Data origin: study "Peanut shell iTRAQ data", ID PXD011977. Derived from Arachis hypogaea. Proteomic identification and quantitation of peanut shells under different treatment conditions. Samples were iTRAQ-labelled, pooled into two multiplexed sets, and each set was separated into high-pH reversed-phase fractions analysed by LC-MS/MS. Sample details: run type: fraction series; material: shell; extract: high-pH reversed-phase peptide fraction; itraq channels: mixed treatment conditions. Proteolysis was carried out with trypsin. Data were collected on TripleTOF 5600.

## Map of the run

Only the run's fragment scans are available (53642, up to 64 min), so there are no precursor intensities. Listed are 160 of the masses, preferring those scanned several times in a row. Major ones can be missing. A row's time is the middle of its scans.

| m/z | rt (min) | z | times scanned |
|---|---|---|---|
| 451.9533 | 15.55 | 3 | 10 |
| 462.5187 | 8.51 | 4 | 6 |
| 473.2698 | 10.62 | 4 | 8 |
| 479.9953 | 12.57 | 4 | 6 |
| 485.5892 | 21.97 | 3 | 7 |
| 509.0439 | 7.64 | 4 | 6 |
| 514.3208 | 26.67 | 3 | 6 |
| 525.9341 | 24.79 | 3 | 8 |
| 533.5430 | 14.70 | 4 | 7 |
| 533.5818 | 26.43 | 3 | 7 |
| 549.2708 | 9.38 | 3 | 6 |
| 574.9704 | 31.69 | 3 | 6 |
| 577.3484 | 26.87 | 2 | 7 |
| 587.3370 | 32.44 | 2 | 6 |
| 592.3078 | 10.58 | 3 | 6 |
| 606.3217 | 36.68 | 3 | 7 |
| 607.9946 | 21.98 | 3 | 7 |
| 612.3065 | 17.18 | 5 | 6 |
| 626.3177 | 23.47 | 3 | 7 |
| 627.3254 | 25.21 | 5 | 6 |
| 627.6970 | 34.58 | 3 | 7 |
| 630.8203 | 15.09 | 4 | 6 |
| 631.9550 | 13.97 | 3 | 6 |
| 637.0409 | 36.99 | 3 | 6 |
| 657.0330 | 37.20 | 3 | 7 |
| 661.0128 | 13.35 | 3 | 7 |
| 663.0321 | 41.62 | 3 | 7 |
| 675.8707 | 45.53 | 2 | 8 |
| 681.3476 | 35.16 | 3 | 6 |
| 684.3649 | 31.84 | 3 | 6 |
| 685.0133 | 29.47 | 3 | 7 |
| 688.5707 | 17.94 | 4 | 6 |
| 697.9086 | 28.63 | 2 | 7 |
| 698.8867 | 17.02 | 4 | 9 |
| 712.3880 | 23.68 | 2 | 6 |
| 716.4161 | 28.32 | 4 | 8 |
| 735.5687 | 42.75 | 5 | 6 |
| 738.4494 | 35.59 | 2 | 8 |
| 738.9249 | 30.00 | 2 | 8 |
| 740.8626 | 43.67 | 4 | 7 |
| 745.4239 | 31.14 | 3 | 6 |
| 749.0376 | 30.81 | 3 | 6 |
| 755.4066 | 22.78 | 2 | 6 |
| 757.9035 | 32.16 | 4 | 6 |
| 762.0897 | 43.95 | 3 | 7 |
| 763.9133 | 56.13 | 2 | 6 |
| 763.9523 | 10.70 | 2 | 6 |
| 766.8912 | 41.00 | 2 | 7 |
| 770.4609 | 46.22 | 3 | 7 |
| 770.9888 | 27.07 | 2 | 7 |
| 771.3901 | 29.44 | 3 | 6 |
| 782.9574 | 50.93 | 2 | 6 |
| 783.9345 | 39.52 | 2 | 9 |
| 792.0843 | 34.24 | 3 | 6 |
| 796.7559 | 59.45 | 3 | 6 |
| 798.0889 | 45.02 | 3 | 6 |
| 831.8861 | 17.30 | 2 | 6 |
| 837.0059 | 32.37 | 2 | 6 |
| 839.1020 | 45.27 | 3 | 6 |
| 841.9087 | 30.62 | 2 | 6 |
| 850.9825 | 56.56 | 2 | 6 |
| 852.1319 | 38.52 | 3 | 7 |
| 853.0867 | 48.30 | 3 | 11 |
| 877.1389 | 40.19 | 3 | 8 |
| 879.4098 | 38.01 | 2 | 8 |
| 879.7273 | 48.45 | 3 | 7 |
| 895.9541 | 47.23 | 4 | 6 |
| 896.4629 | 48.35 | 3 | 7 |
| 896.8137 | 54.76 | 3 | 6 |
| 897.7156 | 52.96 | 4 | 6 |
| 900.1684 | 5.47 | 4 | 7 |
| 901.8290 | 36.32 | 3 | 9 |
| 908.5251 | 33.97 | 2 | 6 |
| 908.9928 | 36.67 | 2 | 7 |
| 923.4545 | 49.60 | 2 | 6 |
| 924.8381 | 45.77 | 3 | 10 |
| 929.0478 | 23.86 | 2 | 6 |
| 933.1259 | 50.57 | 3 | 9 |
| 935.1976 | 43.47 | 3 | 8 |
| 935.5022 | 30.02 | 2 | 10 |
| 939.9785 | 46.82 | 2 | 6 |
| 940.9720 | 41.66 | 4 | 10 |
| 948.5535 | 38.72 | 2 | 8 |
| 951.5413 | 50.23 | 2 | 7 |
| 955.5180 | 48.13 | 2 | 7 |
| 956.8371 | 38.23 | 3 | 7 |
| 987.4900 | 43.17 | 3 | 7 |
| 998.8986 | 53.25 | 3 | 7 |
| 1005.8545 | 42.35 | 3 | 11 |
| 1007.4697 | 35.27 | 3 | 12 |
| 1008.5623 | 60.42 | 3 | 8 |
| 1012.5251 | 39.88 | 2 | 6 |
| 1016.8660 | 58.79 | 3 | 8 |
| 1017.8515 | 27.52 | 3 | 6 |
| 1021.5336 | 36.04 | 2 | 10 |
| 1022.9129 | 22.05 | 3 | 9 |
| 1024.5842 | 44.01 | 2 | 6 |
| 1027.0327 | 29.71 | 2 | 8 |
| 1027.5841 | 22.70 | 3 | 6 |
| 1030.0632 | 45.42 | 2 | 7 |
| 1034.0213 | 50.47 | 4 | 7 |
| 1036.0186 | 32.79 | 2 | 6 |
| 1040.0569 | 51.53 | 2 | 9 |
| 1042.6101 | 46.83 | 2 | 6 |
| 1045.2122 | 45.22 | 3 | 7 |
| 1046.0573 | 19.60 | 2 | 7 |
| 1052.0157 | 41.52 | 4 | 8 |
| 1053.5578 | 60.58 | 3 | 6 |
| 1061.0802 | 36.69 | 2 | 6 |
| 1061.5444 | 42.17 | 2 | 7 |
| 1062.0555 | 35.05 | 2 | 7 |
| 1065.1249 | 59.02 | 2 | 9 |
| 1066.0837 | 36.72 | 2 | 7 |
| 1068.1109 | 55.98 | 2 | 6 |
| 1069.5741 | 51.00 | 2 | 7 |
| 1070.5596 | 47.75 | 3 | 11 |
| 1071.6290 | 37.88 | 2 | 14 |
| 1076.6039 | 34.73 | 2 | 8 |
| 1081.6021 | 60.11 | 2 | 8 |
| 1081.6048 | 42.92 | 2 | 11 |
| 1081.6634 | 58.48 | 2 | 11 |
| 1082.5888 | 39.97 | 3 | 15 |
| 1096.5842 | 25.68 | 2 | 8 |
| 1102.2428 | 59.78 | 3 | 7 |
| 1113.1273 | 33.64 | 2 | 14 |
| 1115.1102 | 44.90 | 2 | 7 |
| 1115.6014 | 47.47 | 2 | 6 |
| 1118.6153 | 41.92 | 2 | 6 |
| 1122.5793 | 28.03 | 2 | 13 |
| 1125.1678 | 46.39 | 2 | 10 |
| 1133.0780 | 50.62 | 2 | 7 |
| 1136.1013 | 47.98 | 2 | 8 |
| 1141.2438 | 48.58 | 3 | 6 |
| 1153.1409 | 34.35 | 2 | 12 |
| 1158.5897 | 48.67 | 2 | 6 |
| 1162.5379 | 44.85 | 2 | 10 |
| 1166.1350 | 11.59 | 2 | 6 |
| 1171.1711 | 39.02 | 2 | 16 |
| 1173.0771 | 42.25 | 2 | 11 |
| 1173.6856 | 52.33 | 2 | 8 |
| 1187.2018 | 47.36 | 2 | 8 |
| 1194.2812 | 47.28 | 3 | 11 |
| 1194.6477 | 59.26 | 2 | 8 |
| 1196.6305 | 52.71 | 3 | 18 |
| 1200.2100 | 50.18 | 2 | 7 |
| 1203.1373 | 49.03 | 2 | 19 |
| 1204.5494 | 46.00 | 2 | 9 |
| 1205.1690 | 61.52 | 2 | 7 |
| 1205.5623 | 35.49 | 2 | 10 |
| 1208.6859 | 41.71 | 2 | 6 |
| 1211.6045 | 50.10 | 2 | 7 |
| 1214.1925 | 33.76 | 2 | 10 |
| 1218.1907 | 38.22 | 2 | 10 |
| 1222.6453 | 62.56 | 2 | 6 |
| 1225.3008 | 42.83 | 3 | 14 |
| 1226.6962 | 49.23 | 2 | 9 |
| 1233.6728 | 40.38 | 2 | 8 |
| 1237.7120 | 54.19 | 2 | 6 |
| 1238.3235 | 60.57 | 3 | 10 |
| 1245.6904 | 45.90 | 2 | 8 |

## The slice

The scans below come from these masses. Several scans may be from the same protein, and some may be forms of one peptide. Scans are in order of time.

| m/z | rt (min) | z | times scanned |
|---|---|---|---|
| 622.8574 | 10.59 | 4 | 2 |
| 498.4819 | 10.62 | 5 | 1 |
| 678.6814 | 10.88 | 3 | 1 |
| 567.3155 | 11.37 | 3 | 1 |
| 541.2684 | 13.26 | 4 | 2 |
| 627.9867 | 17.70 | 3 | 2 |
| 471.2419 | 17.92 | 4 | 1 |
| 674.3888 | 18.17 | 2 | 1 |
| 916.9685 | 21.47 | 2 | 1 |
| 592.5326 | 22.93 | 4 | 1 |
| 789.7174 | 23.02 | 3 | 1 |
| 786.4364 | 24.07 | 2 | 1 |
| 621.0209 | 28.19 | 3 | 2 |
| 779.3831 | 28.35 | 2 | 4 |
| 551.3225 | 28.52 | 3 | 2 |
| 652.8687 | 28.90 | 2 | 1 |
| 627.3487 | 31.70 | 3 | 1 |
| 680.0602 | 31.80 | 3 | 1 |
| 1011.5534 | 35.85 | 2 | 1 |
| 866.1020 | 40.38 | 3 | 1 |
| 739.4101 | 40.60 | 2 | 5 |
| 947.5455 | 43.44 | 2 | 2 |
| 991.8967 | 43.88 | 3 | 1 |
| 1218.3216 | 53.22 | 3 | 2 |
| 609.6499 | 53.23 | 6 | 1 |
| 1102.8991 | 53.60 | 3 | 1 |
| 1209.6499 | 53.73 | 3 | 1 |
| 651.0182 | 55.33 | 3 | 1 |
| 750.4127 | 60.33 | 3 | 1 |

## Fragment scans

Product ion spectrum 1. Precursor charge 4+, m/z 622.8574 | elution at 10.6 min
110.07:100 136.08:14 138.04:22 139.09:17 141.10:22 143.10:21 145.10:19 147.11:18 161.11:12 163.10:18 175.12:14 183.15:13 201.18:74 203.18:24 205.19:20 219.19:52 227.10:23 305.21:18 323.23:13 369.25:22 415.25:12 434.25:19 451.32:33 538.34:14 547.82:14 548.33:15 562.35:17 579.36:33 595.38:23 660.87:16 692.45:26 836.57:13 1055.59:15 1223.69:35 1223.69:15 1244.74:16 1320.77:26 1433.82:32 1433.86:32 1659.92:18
Peaks accounted for: 110.07 (H immonium) | 369.25 (b1 2+) | 415.25 (y4 2+) | 451.32 (y1) | 547.82 (b4 2+) | 562.35 (y2-NH3) | 579.36 (y2) | 660.87 (b6 2+) | 692.45 (y3) | 836.57 (b2) | 1055.59 (y6) | 1223.69 (b5) | 1320.77 (b6) | 1433.86 (b7) | 1659.92 (b9)
Suggested sequence: [+304.2054]-K[+304.2054]VEEEPIPEHIQK[+304.2054]
Probability: 99%
Protein: AB hydrolase-1 domain-containing protein (Ahy_A06g027397, A0A445CNK0)

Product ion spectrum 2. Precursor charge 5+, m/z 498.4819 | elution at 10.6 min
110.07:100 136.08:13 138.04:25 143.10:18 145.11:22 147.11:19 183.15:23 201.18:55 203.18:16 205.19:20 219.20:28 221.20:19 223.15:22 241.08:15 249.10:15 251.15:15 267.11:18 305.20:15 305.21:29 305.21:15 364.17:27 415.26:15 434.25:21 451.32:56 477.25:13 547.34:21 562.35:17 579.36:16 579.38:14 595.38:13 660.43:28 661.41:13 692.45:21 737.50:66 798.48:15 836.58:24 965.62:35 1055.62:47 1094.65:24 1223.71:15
The same neutral mass as scan 1, at another charge and at about the same time. The peaks in common include scan 1's b2, b5, y1, y3, y4 2+ and y6.
Peaks accounted for: 110.07 (H immonium) | 223.15 (int HI-CO) | 249.10 (int EH-H2O) | 251.15 (int HI) | 267.11 (int EH) | 415.26 (y4 2+) | 451.32 (y1) | 562.35 (y2-NH3) | 579.38 (y2) | 692.45 (y3) | 737.50 (b1) | 836.58 (b2) | 965.62 (b3) | 1055.62 (y6) | 1094.65 (b4) | 1223.71 (b5)
Suggested sequence: [+304.2054]-K[+304.2054]VEEEPIPEHIQK[+304.2054]
Probability: 99%
Protein: AB hydrolase-1 domain-containing protein (Ahy_A06g027397, A0A445CNK0)

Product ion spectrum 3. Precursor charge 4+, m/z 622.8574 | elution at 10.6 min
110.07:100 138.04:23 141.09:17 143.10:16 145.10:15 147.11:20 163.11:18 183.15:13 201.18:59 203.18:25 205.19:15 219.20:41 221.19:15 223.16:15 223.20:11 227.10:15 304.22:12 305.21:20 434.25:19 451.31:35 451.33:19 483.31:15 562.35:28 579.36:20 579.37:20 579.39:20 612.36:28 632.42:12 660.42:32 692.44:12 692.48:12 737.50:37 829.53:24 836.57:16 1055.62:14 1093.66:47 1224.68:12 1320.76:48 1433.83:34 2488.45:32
The same precursor as scan 1 and at about the same time. Recurring here: scan 1's b2, b6, b7, y1, y2, y3 and y6.
Peaks accounted for: 110.07 (H immonium) | 305.21 (cleaved tag) | 451.31 (y1) | 483.31 (b3 2+) | 562.35 (y2-NH3) | 579.37 (y2) | 612.36 (b5 2+) | 692.44 (y3) | 737.50 (b1) | 829.53 (y4) | 836.57 (b2) | 1055.62 (y6) | 1320.76 (b6) | 1433.83 (b7) | 2488.45 (parent)
Suggested sequence: [+304.2054]-K[+304.2054]VEEEPIPEHIQK[+304.2054]
Probability: 99%
Protein: AB hydrolase-1 domain-containing protein (Ahy_A06g027397, A0A445CNK0)

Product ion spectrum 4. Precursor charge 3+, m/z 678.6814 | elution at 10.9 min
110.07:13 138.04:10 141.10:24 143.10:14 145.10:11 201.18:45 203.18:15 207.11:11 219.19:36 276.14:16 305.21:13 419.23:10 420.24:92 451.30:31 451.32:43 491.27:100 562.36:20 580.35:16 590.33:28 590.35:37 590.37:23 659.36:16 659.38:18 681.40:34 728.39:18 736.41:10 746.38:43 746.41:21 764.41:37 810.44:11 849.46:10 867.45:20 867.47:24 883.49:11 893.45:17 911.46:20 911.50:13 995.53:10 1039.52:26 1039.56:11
Peaks accounted for: 420.24 (b1) | 451.32 (y1) | 491.27 (b2) | 562.36 (a3) | 580.35 (y2) | 590.35 (b3) | 659.36 (b4-H2O) | 681.40 (y3) | 736.41 (a5) | 746.41 (b5-H2O) | 764.41 (b5) | 810.44 (y4) | 849.46 (y5-H2O) | 867.47 (y5) | 893.45 (b6-H2O) | 995.53 (y6) | 1039.52 (b7)
Suggested sequence: [+304.2054]-DAVSSFQQGETEK[+304.2054]
Probability: 99%
Protein: cysteine--tRNA ligase (Ahy_B09g099866, A0A444XV50)

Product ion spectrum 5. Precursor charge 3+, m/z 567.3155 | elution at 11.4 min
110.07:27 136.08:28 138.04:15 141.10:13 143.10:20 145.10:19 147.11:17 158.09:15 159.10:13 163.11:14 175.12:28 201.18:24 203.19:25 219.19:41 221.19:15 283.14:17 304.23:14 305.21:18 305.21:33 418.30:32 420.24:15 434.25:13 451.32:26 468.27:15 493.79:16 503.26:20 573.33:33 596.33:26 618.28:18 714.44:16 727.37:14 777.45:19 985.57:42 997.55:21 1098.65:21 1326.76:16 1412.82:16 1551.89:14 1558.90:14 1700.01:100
Peaks accounted for: 158.09 (y1-NH3) | 175.12 (y1) | 305.21 (cleaved tag) | 434.25 (b1) | 493.79 (b6 2+) | 714.44 (y7) | 997.55 (y10)
Suggested sequence: [+304.2054]-EIRPDAVVVQGGR
Probability: 70%
Protein: Transmembrane protein (Ahy_B03g067648, A0A445A7D2), if the peptide is right

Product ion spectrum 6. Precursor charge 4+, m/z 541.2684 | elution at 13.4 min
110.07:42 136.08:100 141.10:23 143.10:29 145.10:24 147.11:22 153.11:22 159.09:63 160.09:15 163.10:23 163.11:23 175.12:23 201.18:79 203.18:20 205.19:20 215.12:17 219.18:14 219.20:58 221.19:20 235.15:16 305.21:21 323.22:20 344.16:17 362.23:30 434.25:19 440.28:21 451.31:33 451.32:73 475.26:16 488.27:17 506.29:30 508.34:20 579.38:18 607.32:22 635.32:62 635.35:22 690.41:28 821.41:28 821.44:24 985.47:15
Peaks accounted for: 136.08 (Y immonium) | 159.09 (W immonium) | 362.23 (b1) | 451.32 (y1) | 488.27 (b3-H2O) | 506.29 (b3) | 579.38 (y2) | 635.32 (b4) | 690.41 (y3-NH3) | 821.41 (b5)
Suggested sequence: [+304.2054]-GSGEWYVDEQQQK[+304.2054]
Probability: 99%
Protein: Exosome complex exonuclease RRP44 homolog A (Ahy_B10g100357, A0A444WWE1)

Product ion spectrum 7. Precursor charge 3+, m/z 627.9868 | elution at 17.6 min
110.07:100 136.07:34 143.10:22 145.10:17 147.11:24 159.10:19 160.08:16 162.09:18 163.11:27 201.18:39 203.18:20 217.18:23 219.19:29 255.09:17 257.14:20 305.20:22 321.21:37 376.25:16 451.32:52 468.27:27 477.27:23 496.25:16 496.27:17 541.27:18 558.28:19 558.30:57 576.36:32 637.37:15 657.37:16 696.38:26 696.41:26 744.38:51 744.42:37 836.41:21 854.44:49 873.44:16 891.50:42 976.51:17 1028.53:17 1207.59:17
Peaks accounted for: 110.07 (H immonium) | 136.07 (Y immonium) | 496.27 (b6 2+) | 558.30 (y5) | 657.37 (y6) | 854.44 (b13 2+) | 1028.53 (y9) | 1207.59 (b8-H2O)
Suggested sequence: [+304.2054]-YIDSAHFSVPQGTR
Probability: 99%
Protein: DUF642 domain-containing protein (Ahy_A06g030368, A0A445CVZ8)

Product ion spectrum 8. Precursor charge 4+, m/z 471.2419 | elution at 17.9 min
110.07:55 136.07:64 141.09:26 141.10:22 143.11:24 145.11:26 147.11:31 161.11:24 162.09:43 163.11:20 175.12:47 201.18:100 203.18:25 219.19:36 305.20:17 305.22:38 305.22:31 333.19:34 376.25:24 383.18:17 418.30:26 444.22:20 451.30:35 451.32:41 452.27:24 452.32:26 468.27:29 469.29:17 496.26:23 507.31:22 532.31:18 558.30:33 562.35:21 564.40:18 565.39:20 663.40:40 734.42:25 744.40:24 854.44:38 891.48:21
Peaks accounted for: 110.07 (H immonium) | 136.07 (Y immonium) | 175.12 (y1) | 333.19 (y3) | 444.22 (y4-NH3) | 468.27 (b1) | 496.26 (b6 2+) | 558.30 (y5) | 744.40 (y7) | 854.44 (b5) | 891.48 (y8)
Suggested sequence: [+304.2054]-YIDSAHFSVPQGTR
Probability: 99%
Protein: DUF642 domain-containing protein (Ahy_A06g030368, A0A445CVZ8)

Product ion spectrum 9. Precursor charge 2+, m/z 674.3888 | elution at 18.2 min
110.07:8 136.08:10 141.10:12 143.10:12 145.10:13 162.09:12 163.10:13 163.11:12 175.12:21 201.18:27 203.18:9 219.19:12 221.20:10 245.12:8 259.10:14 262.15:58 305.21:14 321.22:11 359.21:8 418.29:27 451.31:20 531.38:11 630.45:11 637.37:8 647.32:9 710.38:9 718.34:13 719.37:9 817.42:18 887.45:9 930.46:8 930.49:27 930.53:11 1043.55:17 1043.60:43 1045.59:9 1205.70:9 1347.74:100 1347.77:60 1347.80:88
Peaks accounted for: 175.12 (y1) | 245.12 (y2-NH3) | 262.15 (y2) | 305.21 (cleaved tag) | 418.29 (b1) | 531.38 (b2) | 630.45 (b3) | 647.32 (y6) | 718.34 (y7) | 817.42 (y8) | 930.49 (y9) | 1347.77 (parent)
Suggested sequence: [+304.2054]-LLVANVGDSR
Probability: 80%
Other candidates: [+304.2054]-LIVANVGDSR [10%]; [+304.2054]-ILVANVGDSR [10%]
Protein: protein-serine/threonine phosphatase (Ahy_B10g104649, A0A444X637)

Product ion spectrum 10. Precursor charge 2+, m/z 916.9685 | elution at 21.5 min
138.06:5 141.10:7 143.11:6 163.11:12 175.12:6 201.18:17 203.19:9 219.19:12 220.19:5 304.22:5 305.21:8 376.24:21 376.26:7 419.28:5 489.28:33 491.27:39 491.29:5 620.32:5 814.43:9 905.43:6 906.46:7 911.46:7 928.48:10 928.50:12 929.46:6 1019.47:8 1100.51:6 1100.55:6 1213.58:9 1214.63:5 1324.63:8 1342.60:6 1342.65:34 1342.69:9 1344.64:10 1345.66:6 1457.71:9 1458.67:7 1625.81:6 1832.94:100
Peaks accounted for: 175.12 (y1) | 376.24 (b1) | 489.28 (y4) | 491.27 (b2) | 620.32 (b3) | 814.43 (y7) | 905.43 (b6) | 911.46 (y8-NH3) | 928.48 (y8) | 1019.47 (b7) | 1100.55 (y10) | 1324.63 (y12-H2O) | 1342.65 (y12) | 1344.64 (b10) | 1457.71 (y13)
Suggested sequence: [+304.2054]-AN[+0.9840]EIGDNPLDLSNR
Probability: 99%
Protein: cysteine--tRNA ligase (Ahy_B09g099866, A0A444XV50)

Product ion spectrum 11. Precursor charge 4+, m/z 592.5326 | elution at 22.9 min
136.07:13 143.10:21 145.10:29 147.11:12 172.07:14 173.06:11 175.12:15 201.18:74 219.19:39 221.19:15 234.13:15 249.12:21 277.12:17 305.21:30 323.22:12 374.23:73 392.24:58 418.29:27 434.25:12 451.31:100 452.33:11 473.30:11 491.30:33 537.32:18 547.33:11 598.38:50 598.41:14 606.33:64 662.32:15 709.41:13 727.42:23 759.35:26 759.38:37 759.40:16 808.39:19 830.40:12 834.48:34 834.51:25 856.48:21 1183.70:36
Peaks accounted for: 305.21 (cleaved tag) | 392.24 (b1) | 451.31 (y1) | 473.30 (b2-H2O) | 491.30 (b2) | 598.38 (y2) | 606.33 (b3) | 709.41 (y3-H2O) | 727.42 (y3) | 808.39 (b5) | 856.48 (y4)
Suggested sequence: [+304.2054]-SVDSDGDGNVNFEEFK[+304.2054]
Probability: 99%
Protein: EF-hand domain-containing protein (Ahy_B03g062393, A0A444ZU43)

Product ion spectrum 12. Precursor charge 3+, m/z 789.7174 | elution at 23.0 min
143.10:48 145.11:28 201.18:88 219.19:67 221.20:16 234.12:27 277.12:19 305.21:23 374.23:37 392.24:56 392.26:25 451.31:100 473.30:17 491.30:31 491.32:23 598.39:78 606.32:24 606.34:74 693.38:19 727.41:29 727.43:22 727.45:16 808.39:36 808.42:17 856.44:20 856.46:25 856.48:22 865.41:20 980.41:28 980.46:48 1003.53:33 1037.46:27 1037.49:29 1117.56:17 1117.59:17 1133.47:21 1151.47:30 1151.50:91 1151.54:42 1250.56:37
Same neutral mass as scan 11, in a different charge state and at about the same time. The peaks in common include scan 11's b3, b5, y1, y2, y3 and y4.
Peaks accounted for: 277.12 (int FE) | 305.21 (cleaved tag) | 451.31 (y1) | 473.30 (b2-H2O) | 491.32 (b2) | 598.39 (y2) | 606.34 (b3) | 693.38 (b4) | 727.43 (y3) | 808.39 (b5) | 856.48 (y4) | 865.41 (b6) | 980.46 (b7) | 1003.53 (y5) | 1037.46 (b8) | 1117.59 (y6) | 1151.50 (b9) | 1250.56 (b10)
Suggested sequence: [+304.2054]-SVDSDGDGNVNFEEFK[+304.2054]
Probability: 99%
Protein: EF-hand domain-containing protein (Ahy_B03g062393, A0A444ZU43)

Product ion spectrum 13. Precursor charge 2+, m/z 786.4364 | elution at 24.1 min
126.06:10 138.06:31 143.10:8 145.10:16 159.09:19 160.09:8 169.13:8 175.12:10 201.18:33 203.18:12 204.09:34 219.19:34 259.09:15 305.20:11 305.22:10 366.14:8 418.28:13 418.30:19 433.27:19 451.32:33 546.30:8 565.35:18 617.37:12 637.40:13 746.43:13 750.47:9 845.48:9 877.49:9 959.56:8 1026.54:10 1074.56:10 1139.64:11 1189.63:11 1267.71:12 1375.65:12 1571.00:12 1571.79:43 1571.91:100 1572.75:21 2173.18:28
Peaks accounted for: 433.27 (b1) | 451.32 (y1) | 746.43 (b4) | 877.49 (b5) | 1139.64 (y7) | 1571.91 (parent)
Suggested sequence: [+304.2054]-QLAEMMIK[+304.2054]
Probability: 90%
Protein: UDP-glucuronate decarboxylase (Ahy_A03g016988, A0A445E4X9)

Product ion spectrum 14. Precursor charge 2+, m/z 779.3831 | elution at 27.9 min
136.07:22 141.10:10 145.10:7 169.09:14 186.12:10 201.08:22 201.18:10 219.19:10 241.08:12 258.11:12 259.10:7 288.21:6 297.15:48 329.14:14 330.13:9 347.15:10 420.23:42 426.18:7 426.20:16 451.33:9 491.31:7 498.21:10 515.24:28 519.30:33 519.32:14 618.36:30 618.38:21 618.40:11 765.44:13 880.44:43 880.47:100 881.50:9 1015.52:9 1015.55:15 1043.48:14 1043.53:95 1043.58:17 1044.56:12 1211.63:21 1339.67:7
Peaks accounted for: 136.07 (Y immonium) | 201.08 (y2-H2O) | 297.15 (int PAQ) | 329.14 (y3-H2O) | 330.13 (y3-NH3) | 347.15 (y3) | 420.23 (b1) | 426.20 (int PAQE) | 491.31 (a2) | 498.21 (y5-NH3) | 515.24 (y5) | 519.30 (b2) | 618.38 (b3) | 765.44 (b4) | 880.47 (b5) | 1043.53 (b6) | 1211.63 (b8) | 1339.67 (b9)
Suggested sequence: [+304.2054]-DVVFDYPAQEA
Probability: 99%
Protein: 40S ribosomal protein S7 (Ahy_B05g075091, A0A444Z0F7)

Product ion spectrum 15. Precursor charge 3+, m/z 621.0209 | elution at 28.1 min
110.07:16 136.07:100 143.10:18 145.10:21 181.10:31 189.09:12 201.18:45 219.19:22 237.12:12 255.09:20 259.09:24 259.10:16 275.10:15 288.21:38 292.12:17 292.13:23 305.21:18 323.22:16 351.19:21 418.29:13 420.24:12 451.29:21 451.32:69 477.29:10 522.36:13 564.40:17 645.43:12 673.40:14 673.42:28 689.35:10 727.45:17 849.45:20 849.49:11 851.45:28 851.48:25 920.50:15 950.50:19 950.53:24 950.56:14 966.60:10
Peaks accounted for: 136.07 (Y immonium) | 418.29 (b1) | 451.32 (y1) | 564.40 (y2) | 727.45 (y3) | 849.45 (b5) | 920.50 (b6)
Suggested sequence: [+304.2054]-LTTNDALTYLK[+304.2054]
Probability: 99%
Protein: Histone deacetylase interacting domain-containing protein (Ahy_B10g105361, A0A444X889)

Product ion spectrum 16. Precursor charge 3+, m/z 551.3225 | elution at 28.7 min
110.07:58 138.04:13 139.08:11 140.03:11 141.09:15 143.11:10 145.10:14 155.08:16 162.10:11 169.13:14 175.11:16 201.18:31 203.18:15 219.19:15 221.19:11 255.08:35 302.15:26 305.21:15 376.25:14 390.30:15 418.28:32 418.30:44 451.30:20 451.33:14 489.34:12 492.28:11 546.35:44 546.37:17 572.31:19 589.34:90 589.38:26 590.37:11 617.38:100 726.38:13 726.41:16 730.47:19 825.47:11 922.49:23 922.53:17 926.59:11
Peaks accounted for: 110.07 (H immonium) | 155.08 (int PG) | 175.11 (y1) | 302.15 (int PGF) | 305.21 (cleaved tag) | 390.30 (a1) | 418.30 (b1) | 489.34 (b2) | 492.28 (y4) | 546.35 (b3) | 572.31 (y5-NH3) | 589.34 (y5) | 617.38 (b4) | 726.41 (y6) | 730.47 (b5) | 825.47 (y7) | 922.53 (y8) | 926.59 (b7)
Suggested sequence: [+304.2054]-LAGAIPVHPGFLR
Probability: 99%
Protein: HSR203J protein (hsr203J, D5LG62)

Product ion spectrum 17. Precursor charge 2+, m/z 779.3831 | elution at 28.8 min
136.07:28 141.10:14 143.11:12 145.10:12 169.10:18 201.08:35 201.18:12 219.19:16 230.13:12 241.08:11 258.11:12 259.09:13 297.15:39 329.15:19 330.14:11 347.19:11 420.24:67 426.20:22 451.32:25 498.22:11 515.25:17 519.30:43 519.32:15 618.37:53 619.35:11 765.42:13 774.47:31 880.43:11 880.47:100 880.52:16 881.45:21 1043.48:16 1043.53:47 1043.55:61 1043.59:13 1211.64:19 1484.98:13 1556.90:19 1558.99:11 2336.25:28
Same precursor as scan 14. The peaks in common include scan 14's b1, b3, b5, b6, b8 and y5.
Peaks accounted for: 136.07 (Y immonium) | 141.10 (int PA-CO) | 169.10 (int PA) | 201.08 (y2-H2O) | 297.15 (int PAQ) | 329.15 (y3-H2O) | 330.14 (y3-NH3) | 420.24 (b1) | 426.20 (int PAQE) | 498.22 (y5-NH3) | 515.25 (y5) | 618.37 (b3) | 880.47 (b5) | 1043.53 (b6) | 1211.64 (b8)
Suggested sequence: [+304.2054]-DVVFDYPAQEA
Probability: 99%
Protein: 40S ribosomal protein S7 (Ahy_B05g075091, A0A444Z0F7)

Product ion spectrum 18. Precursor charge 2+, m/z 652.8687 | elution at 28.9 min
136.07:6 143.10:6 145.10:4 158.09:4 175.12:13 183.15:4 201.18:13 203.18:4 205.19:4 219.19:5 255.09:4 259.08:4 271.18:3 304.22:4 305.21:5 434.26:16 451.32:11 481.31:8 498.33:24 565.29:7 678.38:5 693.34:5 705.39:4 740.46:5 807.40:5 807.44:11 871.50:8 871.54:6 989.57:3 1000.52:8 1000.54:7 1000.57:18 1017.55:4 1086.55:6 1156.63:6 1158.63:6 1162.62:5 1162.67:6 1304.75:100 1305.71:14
Peaks accounted for: 158.09 (y1-NH3) | 175.12 (y1) | 271.18 (y2-NH3) | 434.26 (b1) | 481.31 (y4-NH3) | 498.33 (y4) | 565.29 (b2) | 678.38 (b3) | 740.46 (y6) | 807.44 (b4) | 871.50 (y7) | 1017.55 (b6) | 1304.75 (parent)
Suggested sequence: [+304.2054]-EMLEPLLR
Probability: 99%
Protein: Exosome complex exonuclease RRP44 homolog A (Ahy_B10g100357, A0A444WWE1)

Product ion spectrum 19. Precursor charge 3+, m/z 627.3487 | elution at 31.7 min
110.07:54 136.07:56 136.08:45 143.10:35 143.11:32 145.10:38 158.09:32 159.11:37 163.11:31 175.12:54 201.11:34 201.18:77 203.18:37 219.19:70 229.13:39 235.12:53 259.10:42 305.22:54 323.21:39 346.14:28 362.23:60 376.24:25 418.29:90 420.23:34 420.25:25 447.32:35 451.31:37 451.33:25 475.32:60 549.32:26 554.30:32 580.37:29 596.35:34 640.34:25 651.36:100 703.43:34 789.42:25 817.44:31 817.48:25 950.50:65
Peaks accounted for: 110.07 (H immonium) | 158.09 (y1-NH3) | 175.12 (y1) | 362.23 (b1) | 447.32 (a2) | 475.32 (b2) | 554.30 (y4) | 651.36 (y5) | 703.43 (b4) | 817.48 (b5) | 950.50 (y8)
Suggested sequence: [+304.2054]-GILDNLGIEPHLER
Probability: 99%
Protein: Peptidase S49 domain-containing protein (Ahy_A01g000265, A0A445EJV1)

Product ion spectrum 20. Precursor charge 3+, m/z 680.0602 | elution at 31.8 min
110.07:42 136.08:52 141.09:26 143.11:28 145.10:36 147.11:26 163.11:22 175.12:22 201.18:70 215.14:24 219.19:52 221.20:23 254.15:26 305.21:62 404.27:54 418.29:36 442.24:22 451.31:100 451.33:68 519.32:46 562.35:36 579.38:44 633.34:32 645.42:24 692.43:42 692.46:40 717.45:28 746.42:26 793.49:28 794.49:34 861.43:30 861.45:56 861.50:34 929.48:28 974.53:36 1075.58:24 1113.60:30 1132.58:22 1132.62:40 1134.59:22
Peaks accounted for: 404.27 (b1) | 451.31 (y1) | 562.35 (y2-NH3) | 579.38 (y2) | 633.34 (b3) | 692.46 (y3) | 746.42 (b4) | 793.49 (y4) | 861.45 (b5) | 974.53 (b6) | 1075.58 (b7) | 1132.62 (b8)
Suggested sequence: [+304.2054]-VNN[+0.9840]LDLTGITLQK[+304.2054]
Probability: 60%
Other candidates: [+304.2054]-VN[+0.9840]NLDLTGITLQK[+304.2054] [40%]
Protein: Leucine-rich repeat-containing N-terminal plant-type domain-containing protein (Ahy_B03g062140, A0A444ZT69)

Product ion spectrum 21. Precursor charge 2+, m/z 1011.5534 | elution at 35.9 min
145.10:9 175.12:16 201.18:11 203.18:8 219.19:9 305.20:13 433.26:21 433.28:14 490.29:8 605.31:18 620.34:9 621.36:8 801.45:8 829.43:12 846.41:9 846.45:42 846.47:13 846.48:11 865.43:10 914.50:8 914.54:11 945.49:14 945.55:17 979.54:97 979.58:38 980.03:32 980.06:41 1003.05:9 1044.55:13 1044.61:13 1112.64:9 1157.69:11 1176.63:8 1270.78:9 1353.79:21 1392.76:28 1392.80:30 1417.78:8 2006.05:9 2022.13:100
Peaks accounted for: 175.12 (y1) | 490.29 (b2) | 620.34 (y6) | 829.43 (y8-NH3) | 846.45 (y8) | 865.43 (b5) | 1003.05 (parent-NH3 2+) | 1353.79 (y13-CH4SO) | 1417.78 (y13)
Suggested sequence: [+304.2054]-QGDM[+15.9949]LLVVPEGAFAVR
Probability: 90%
Protein: DUF642 domain-containing protein (Ahy_A06g030368, A0A445CVZ8)

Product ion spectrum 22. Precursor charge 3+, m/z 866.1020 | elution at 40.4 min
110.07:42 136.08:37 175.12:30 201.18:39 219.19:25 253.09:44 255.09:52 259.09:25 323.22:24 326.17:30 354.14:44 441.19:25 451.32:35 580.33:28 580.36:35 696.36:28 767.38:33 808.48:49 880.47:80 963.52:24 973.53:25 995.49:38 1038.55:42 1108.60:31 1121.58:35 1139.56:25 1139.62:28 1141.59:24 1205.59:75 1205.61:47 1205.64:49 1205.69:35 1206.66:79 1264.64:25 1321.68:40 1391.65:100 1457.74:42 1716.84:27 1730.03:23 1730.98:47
Peaks accounted for: 110.07 (H immonium) | 136.08 (Y immonium) | 175.12 (y1) | 326.17 (int DPL) | 354.14 (int THD) | 580.33 (b2) | 767.38 (y6) | 880.47 (y7) | 995.49 (y8) | 1038.55 (b6) | 1108.60 (y9) | 1121.58 (b7-H2O) | 1205.64 (y10) | 1391.65 (b9) | 1457.74 (y12) | 1716.84 (b12)
Suggested sequence: [+304.2054]-FQIDTETHDPLDIGMYQIR
Probability: 99%
Protein: Exosome complex exonuclease RRP44 homolog A (Ahy_B10g100357, A0A444WWE1)

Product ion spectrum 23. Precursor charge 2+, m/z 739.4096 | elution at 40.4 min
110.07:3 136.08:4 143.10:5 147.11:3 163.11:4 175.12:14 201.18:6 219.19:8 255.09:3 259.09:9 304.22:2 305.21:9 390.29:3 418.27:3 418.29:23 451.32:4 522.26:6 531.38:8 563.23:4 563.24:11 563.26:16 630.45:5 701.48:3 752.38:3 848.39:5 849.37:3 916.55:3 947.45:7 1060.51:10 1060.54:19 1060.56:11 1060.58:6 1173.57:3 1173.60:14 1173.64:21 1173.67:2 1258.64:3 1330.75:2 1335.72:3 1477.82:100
Peaks accounted for: 175.12 (y1) | 305.21 (cleaved tag) | 418.29 (b1) | 522.26 (y9-NH3 2+) | 531.38 (b2) | 563.26 (y4) | 630.45 (b3) | 701.48 (b4) | 848.39 (y7) | 947.45 (y8) | 1060.54 (y9) | 1477.82 (parent)
Suggested sequence: [+304.2054]-IIVAVDSWDR
Probability: 99%
Protein: Exosome complex exonuclease RRP44 homolog A (Ahy_B10g100357, A0A444WWE1)

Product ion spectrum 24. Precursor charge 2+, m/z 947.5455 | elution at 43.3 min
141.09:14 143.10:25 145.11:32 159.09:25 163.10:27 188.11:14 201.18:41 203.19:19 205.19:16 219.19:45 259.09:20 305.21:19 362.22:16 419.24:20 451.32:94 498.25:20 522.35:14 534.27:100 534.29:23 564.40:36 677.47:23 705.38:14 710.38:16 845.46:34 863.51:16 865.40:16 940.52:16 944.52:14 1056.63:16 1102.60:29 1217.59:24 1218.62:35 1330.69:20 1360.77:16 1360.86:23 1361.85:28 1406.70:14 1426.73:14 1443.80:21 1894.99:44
Peaks accounted for: 159.09 (W immonium) | 305.21 (cleaved tag) | 451.32 (y1) | 534.27 (b3) | 564.40 (y2) | 845.46 (b6) | 1102.60 (b8) | 1217.59 (b9) | 1330.69 (b10) | 1443.80 (b11)
Suggested sequence: [+304.2054]-GGDPTLWADLLK[+304.2054]
Probability: 99%
Protein: Vacuolar protein sorting-associated protein 11 homolog (Ahy_A02g006981, A0A445EBG8)

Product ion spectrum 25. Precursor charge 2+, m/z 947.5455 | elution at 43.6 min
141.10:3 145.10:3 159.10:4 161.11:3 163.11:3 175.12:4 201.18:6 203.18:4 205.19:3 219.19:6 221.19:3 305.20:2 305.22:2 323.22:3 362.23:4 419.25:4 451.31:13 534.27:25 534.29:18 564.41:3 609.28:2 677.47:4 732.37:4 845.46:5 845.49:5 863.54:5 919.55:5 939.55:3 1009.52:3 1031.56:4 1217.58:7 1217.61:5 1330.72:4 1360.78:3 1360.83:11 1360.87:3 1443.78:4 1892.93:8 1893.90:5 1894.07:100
Same precursor as scan 24 and at about the same time. Recurring here: scan 24's b6, b9, b10, b11, y1 and y2.
Peaks accounted for: 362.23 (b1) | 419.25 (b2) | 451.31 (y1) | 534.29 (b3) | 564.41 (y2) | 677.47 (y3) | 732.37 (b5) | 845.46 (b6) | 863.54 (y5) | 1031.56 (b7) | 1217.61 (b9) | 1330.72 (b10) | 1360.83 (y9) | 1443.78 (b11)
Suggested sequence: [+304.2054]-GGDPTLWADLLK[+304.2054]
Probability: 99%
Protein: Vacuolar protein sorting-associated protein 11 homolog (Ahy_A02g006981, A0A445EBG8)

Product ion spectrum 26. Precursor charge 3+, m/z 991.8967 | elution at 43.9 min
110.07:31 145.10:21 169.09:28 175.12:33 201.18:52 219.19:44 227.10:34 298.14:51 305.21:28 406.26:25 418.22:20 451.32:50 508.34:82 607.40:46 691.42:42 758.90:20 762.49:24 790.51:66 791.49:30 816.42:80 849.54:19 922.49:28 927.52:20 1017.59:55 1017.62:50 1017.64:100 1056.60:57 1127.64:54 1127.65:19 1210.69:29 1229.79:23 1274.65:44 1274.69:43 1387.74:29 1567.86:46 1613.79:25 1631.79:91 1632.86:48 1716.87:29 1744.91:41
Peaks accounted for: 110.07 (H immonium) | 298.14 (int PAE) | 406.26 (b1) | 451.32 (y1) | 508.34 (y2) | 691.42 (b4) | 758.90 (b11 2+) | 790.51 (b5) | 816.42 (b12 2+) | 849.54 (y5) | 922.49 (b14 2+) | 1017.62 (y7) | 1056.60 (b7) | 1127.64 (b8) | 1229.79 (y9) | 1274.69 (b9) | 1387.74 (b10) | 1744.91 (b13)
Suggested sequence: [+304.2054]-TLTAVHEAM[+15.9949]LEDIVLPAEIVGK[+304.2054]
Probability: 99%
Protein: 40S ribosomal protein S7 (Ahy_B05g075091, A0A444Z0F7)

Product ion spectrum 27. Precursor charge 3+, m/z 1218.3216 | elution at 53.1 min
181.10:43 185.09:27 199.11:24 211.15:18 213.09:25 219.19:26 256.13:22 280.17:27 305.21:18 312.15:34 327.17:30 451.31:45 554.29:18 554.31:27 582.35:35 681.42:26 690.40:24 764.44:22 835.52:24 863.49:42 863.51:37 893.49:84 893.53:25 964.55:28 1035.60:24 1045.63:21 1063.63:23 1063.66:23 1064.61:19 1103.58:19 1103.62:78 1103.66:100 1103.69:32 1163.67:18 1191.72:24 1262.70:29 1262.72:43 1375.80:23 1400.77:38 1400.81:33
Peaks accounted for: 185.09 (b2) | 199.11 (int PT) | 211.15 (int PI) | 213.09 (int PD) | 256.13 (b3) | 312.15 (int PDV) | 327.17 (b4) | 451.31 (y1) | 554.31 (b6) | 582.35 (y2) | 681.42 (y3) | 764.44 (b8) | 835.52 (a9) | 863.51 (b9) | 893.49 (y5) | 964.55 (b10) | 1045.63 (b11-H2O) | 1063.63 (b11) | 1103.66 (y7) | 1262.72 (b13) | 1375.80 (b14) | 1400.81 (y10)
Suggested sequence: [+42.0106]-AAAAARPIVTVQALEGDMATDSAPTVPLPDVMK[+304.2054]
Probability: 99%
Protein: a variant or close relative of 60S ribosomal protein L4/L1 (A0A075BIU4)

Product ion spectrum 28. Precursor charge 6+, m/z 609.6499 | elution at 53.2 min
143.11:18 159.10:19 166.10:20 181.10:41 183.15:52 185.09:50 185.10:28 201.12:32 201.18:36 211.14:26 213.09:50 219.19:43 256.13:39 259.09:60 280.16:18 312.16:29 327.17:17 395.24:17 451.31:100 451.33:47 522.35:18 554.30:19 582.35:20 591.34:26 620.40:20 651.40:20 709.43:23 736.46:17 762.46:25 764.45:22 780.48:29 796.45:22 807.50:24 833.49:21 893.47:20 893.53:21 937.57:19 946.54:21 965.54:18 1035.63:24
The same neutral mass as scan 27, in a different charge state and at about the same time. The peaks in common include scan 27's b2, b3, b4, b6, b8, y1 and y2.
Peaks accounted for: 185.09 (b2) | 256.13 (b3) | 327.17 (b4) | 451.31 (y1) | 554.30 (b6) | 582.35 (y2) | 764.45 (b8) | 796.45 (y4) | 946.54 (b10-H2O)
Suggested sequence: [+42.0106]-AAAAARPIVTVQALEGDMATDSAPTVPLPDVMK[+304.2054]
Probability: 90%
Protein: a variant or close relative of 60S ribosomal protein L4/L1 (A0A075BIU4)

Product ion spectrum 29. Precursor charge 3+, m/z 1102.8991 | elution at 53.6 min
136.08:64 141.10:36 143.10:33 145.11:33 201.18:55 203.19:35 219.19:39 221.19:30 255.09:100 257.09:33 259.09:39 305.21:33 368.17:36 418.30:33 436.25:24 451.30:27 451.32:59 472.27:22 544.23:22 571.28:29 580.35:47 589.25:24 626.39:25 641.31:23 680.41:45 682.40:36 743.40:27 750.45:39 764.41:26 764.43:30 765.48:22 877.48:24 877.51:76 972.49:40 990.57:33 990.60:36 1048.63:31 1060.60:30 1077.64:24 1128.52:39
Peaks accounted for: 136.08 (Y immonium) | 436.25 (b1) | 451.32 (y1) | 580.35 (y2) | 764.41 (y11-H2O 2+) | 764.43 (b4) | 877.51 (b5) | 990.60 (b6) | 1060.60 (y6) | 1077.64 (b7)
Suggested sequence: [+304.2054]-MISQIISNGYGYEVDGDVFYAVEK[+304.2054] selected as M+1
Probability: 45%
Other candidates: [+304.2054]-MISQIISN[+0.9840]GYGYEVDGDVFYAVEK[+304.2054] [40%]
Protein: cysteine--tRNA ligase (Ahy_B09g099866, A0A444XV50)

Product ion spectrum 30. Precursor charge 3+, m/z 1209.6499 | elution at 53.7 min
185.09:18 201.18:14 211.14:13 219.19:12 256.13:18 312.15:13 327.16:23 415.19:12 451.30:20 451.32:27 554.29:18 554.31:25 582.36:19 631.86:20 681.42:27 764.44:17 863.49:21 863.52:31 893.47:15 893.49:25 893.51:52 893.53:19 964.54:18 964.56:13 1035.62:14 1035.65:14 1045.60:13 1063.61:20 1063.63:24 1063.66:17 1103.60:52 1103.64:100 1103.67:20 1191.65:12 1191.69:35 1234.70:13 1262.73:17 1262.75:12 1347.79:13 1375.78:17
Peaks accounted for: 185.09 (b2) | 211.14 (int PI) | 256.13 (b3) | 327.16 (b4) | 451.32 (y1) | 554.31 (b6) | 582.36 (y2) | 631.86 (b13 2+) | 681.42 (y3) | 764.44 (b8) | 863.52 (b9) | 893.51 (y5) | 964.56 (b10) | 1045.60 (b11-H2O) | 1063.63 (b11) | 1103.64 (y7) | 1191.69 (b12) | 1262.73 (b13) | 1375.78 (b14)
Suggested sequence: [+42.0106]-AAAAARPIVTVQALEGDMATDSAATVPLPDVMK[+304.2054]
Probability: 99%
Protein: 60S ribosomal protein L4/L1 (A0A075BIU4)

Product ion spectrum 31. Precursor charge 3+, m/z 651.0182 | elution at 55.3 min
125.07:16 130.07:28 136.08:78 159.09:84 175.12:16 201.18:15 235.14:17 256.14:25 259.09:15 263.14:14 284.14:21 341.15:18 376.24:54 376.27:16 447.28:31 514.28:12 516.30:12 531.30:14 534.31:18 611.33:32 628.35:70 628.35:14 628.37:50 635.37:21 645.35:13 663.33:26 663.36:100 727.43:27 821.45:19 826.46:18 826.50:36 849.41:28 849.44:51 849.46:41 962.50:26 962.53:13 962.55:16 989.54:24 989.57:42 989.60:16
Peaks accounted for: 136.08 (Y immonium) | 159.09 (W immonium) | 175.12 (y1) | 256.14 (int PW-CO) | 284.14 (int PW) | 376.24 (b1) | 447.28 (b2) | 514.28 (y4-NH3) | 516.30 (b3-H2O) | 531.30 (y4) | 534.31 (b3) | 611.33 (y5-NH3) | 628.35 (y5) | 635.37 (a4) | 645.35 (parent-NH3 3+) | 663.36 (b4) | 727.43 (y6) | 821.45 (a5) | 826.50 (y7) | 849.44 (b5) | 962.53 (b6) | 989.57 (y8)
Suggested sequence: [+304.2054]-AASEWLYVVPWGLR
Probability: 99%
Protein: Beta-glucosidase (Ahy_B08g090291, A0A444XZY0)

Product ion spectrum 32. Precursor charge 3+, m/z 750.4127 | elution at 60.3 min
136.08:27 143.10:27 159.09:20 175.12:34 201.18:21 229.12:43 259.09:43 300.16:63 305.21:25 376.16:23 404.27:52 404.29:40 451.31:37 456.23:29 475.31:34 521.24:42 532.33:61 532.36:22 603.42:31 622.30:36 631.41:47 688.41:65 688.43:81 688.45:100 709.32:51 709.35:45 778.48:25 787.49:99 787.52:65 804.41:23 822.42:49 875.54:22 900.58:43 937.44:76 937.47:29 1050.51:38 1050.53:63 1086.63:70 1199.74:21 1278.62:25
Peaks accounted for: 175.12 (y1) | 229.12 (int DL) | 376.16 (y3-NH3) | 475.31 (b2) | 521.24 (y5) | 532.33 (b3) | 622.30 (y6) | 631.41 (b4) | 688.43 (b5) | 709.32 (y7) | 787.49 (b6) | 804.41 (y8-H2O) | 822.42 (y8) | 900.58 (b7) | 937.44 (y9) | 1050.53 (y10) | 1086.63 (b9) | 1199.74 (b10) | 1278.62 (y12)
Suggested sequence: [+304.2054]-VAGVGVLADLLDLSTGASMR
Probability: 99%
Protein: U-box domain-containing protein (Ahy_B08g089996, A0A444XZE1)

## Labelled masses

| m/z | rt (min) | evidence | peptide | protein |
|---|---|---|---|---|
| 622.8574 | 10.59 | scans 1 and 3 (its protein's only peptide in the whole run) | [+304.2054]-K[+304.2054]VEEEPIPEHIQK[+304.2054] | AB hydrolase-1 domain-containing protein (A0A445CNK0) (rests on one peptide) |
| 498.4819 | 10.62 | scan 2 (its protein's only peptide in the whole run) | [+304.2054]-K[+304.2054]VEEEPIPEHIQK[+304.2054] | AB hydrolase-1 domain-containing protein (A0A445CNK0) (rests on one peptide) |
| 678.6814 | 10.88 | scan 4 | [+304.2054]-DAVSSFQQGETEK[+304.2054] | cysteine--tRNA ligase (A0A444XV50) |
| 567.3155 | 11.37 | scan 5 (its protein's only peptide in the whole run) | [+304.2054]-EIRPDAVVVQGGR (uncertain) | Transmembrane protein (A0A445A7D2), if the peptide is right (rests on one peptide) |
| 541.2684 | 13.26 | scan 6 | [+304.2054]-GSGEWYVDEQQQK[+304.2054] | Exosome complex exonuclease RRP44 homolog A (A0A444WWE1) |
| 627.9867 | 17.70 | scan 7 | [+304.2054]-YIDSAHFSVPQGTR | DUF642 domain-containing protein (A0A445CVZ8) |
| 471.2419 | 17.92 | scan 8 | [+304.2054]-YIDSAHFSVPQGTR | DUF642 domain-containing protein (A0A445CVZ8) |
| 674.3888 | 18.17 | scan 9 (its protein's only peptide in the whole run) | [+304.2054]-LLVANVGDSR (I or L uncertain) | protein-serine/threonine phosphatase (A0A444X637) (rests on one peptide) |
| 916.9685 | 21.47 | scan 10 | [+304.2054]-AN[+0.9840]EIGDNPLDLSNR | cysteine--tRNA ligase (A0A444XV50) |
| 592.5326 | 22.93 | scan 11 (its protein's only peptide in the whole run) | [+304.2054]-SVDSDGDGNVNFEEFK[+304.2054] | EF-hand domain-containing protein (A0A444ZU43) (rests on one peptide) |
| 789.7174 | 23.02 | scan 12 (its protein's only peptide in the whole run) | [+304.2054]-SVDSDGDGNVNFEEFK[+304.2054] | EF-hand domain-containing protein (A0A444ZU43) (rests on one peptide) |
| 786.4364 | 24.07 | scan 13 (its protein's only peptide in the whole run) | [+304.2054]-QLAEMMIK[+304.2054] | UDP-glucuronate decarboxylase (A0A445E4X9) (rests on one peptide) |
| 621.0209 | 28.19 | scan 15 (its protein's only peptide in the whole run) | [+304.2054]-LTTNDALTYLK[+304.2054] | Histone deacetylase interacting domain-containing protein (A0A444X889) (rests on one peptide) |
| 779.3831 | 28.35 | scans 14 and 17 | [+304.2054]-DVVFDYPAQEA | 40S ribosomal protein S7 (A0A444Z0F7) |
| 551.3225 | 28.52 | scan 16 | [+304.2054]-LAGAIPVHPGFLR | hsr203J |
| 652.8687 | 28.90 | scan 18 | [+304.2054]-EMLEPLLR | Exosome complex exonuclease RRP44 homolog A (A0A444WWE1) |
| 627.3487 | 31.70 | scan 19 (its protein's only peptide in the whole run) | [+304.2054]-GILDNLGIEPHLER | Peptidase S49 domain-containing protein (A0A445EJV1) (rests on one peptide) |
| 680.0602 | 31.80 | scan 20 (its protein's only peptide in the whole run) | [+304.2054]-VNN[+0.9840]LDLTGITLQK[+304.2054] (site uncertain) | Leucine-rich repeat-containing N-terminal plant-type domain-containing protein (A0A444ZT69) (rests on one peptide) |
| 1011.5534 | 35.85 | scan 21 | [+304.2054]-QGDM[+15.9949]LLVVPEGAFAVR | DUF642 domain-containing protein (A0A445CVZ8) |
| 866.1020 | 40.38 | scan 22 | [+304.2054]-FQIDTETHDPLDIGMYQIR | Exosome complex exonuclease RRP44 homolog A (A0A444WWE1) |
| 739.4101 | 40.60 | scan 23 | [+304.2054]-IIVAVDSWDR | Exosome complex exonuclease RRP44 homolog A (A0A444WWE1) |
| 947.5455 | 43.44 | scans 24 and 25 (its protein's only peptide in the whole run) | [+304.2054]-GGDPTLWADLLK[+304.2054] | Vacuolar protein sorting-associated protein 11 homolog (A0A445EBG8) (rests on one peptide) |
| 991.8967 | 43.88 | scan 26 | [+304.2054]-TLTAVHEAM[+15.9949]LEDIVLPAEIVGK[+304.2054] | 40S ribosomal protein S7 (A0A444Z0F7) |
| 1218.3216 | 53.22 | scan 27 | [+42.0106]-AAAAARPIVTVQALEGDMATDSAPTVPLPDVMK[+304.2054] | a variant or close relative of 60S ribosomal protein L4/L1 (A0A075BIU4) |
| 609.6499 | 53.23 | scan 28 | [+42.0106]-AAAAARPIVTVQALEGDMATDSAPTVPLPDVMK[+304.2054] | a variant or close relative of 60S ribosomal protein L4/L1 (A0A075BIU4) |
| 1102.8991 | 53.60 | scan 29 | [+304.2054]-MISQIISNGYGYEVDGDVFYAVEK[+304.2054] selected as M+1 (uncertain) | cysteine--tRNA ligase (A0A444XV50) |
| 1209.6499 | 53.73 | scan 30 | [+42.0106]-AAAAARPIVTVQALEGDMATDSAATVPLPDVMK[+304.2054] | 60S ribosomal protein L4/L1 (A0A075BIU4) |
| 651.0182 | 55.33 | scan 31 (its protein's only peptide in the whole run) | [+304.2054]-AASEWLYVVPWGLR | Beta-glucosidase (A0A444XZY0) (rests on one peptide) |
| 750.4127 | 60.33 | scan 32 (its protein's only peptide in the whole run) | [+304.2054]-VAGVGVLADLLDLSTGASMR | U-box domain-containing protein (A0A444XZE1) (rests on one peptide) |

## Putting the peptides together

- Scans 4, 10 and 29: 3 peptides of cysteine--tRNA ligase (Ahy_B09g099866, A0A444XV50). These scans cover residues 84-97, 130-153 and 333-345 of its 529 residues.
- Scans 6, 18, 22 and 23: 4 peptides of Exosome complex exonuclease RRP44 homolog A (Ahy_B10g100357, A0A444WWE1). These scans cover residues 400-409, 664-682, 722-729 and 909-921 of its 958 residues.
- Scans 7, 8 and 21: 2 peptides of DUF642 domain-containing protein (Ahy_A06g030368, A0A445CVZ8). These scans cover residues 71-86 and 240-253 of its 366 residues.
- Scans 14, 17 and 26: 2 peptides of 40S ribosomal protein S7 (Ahy_B05g075091, A0A444Z0F7). These scans cover residues 173-194 and 236-246 of its 246 residues.
- Scans 27, 28 and 30: 2 peptides of 60S ribosomal protein L4/L1 (A0A075BIU4) or of its close relatives.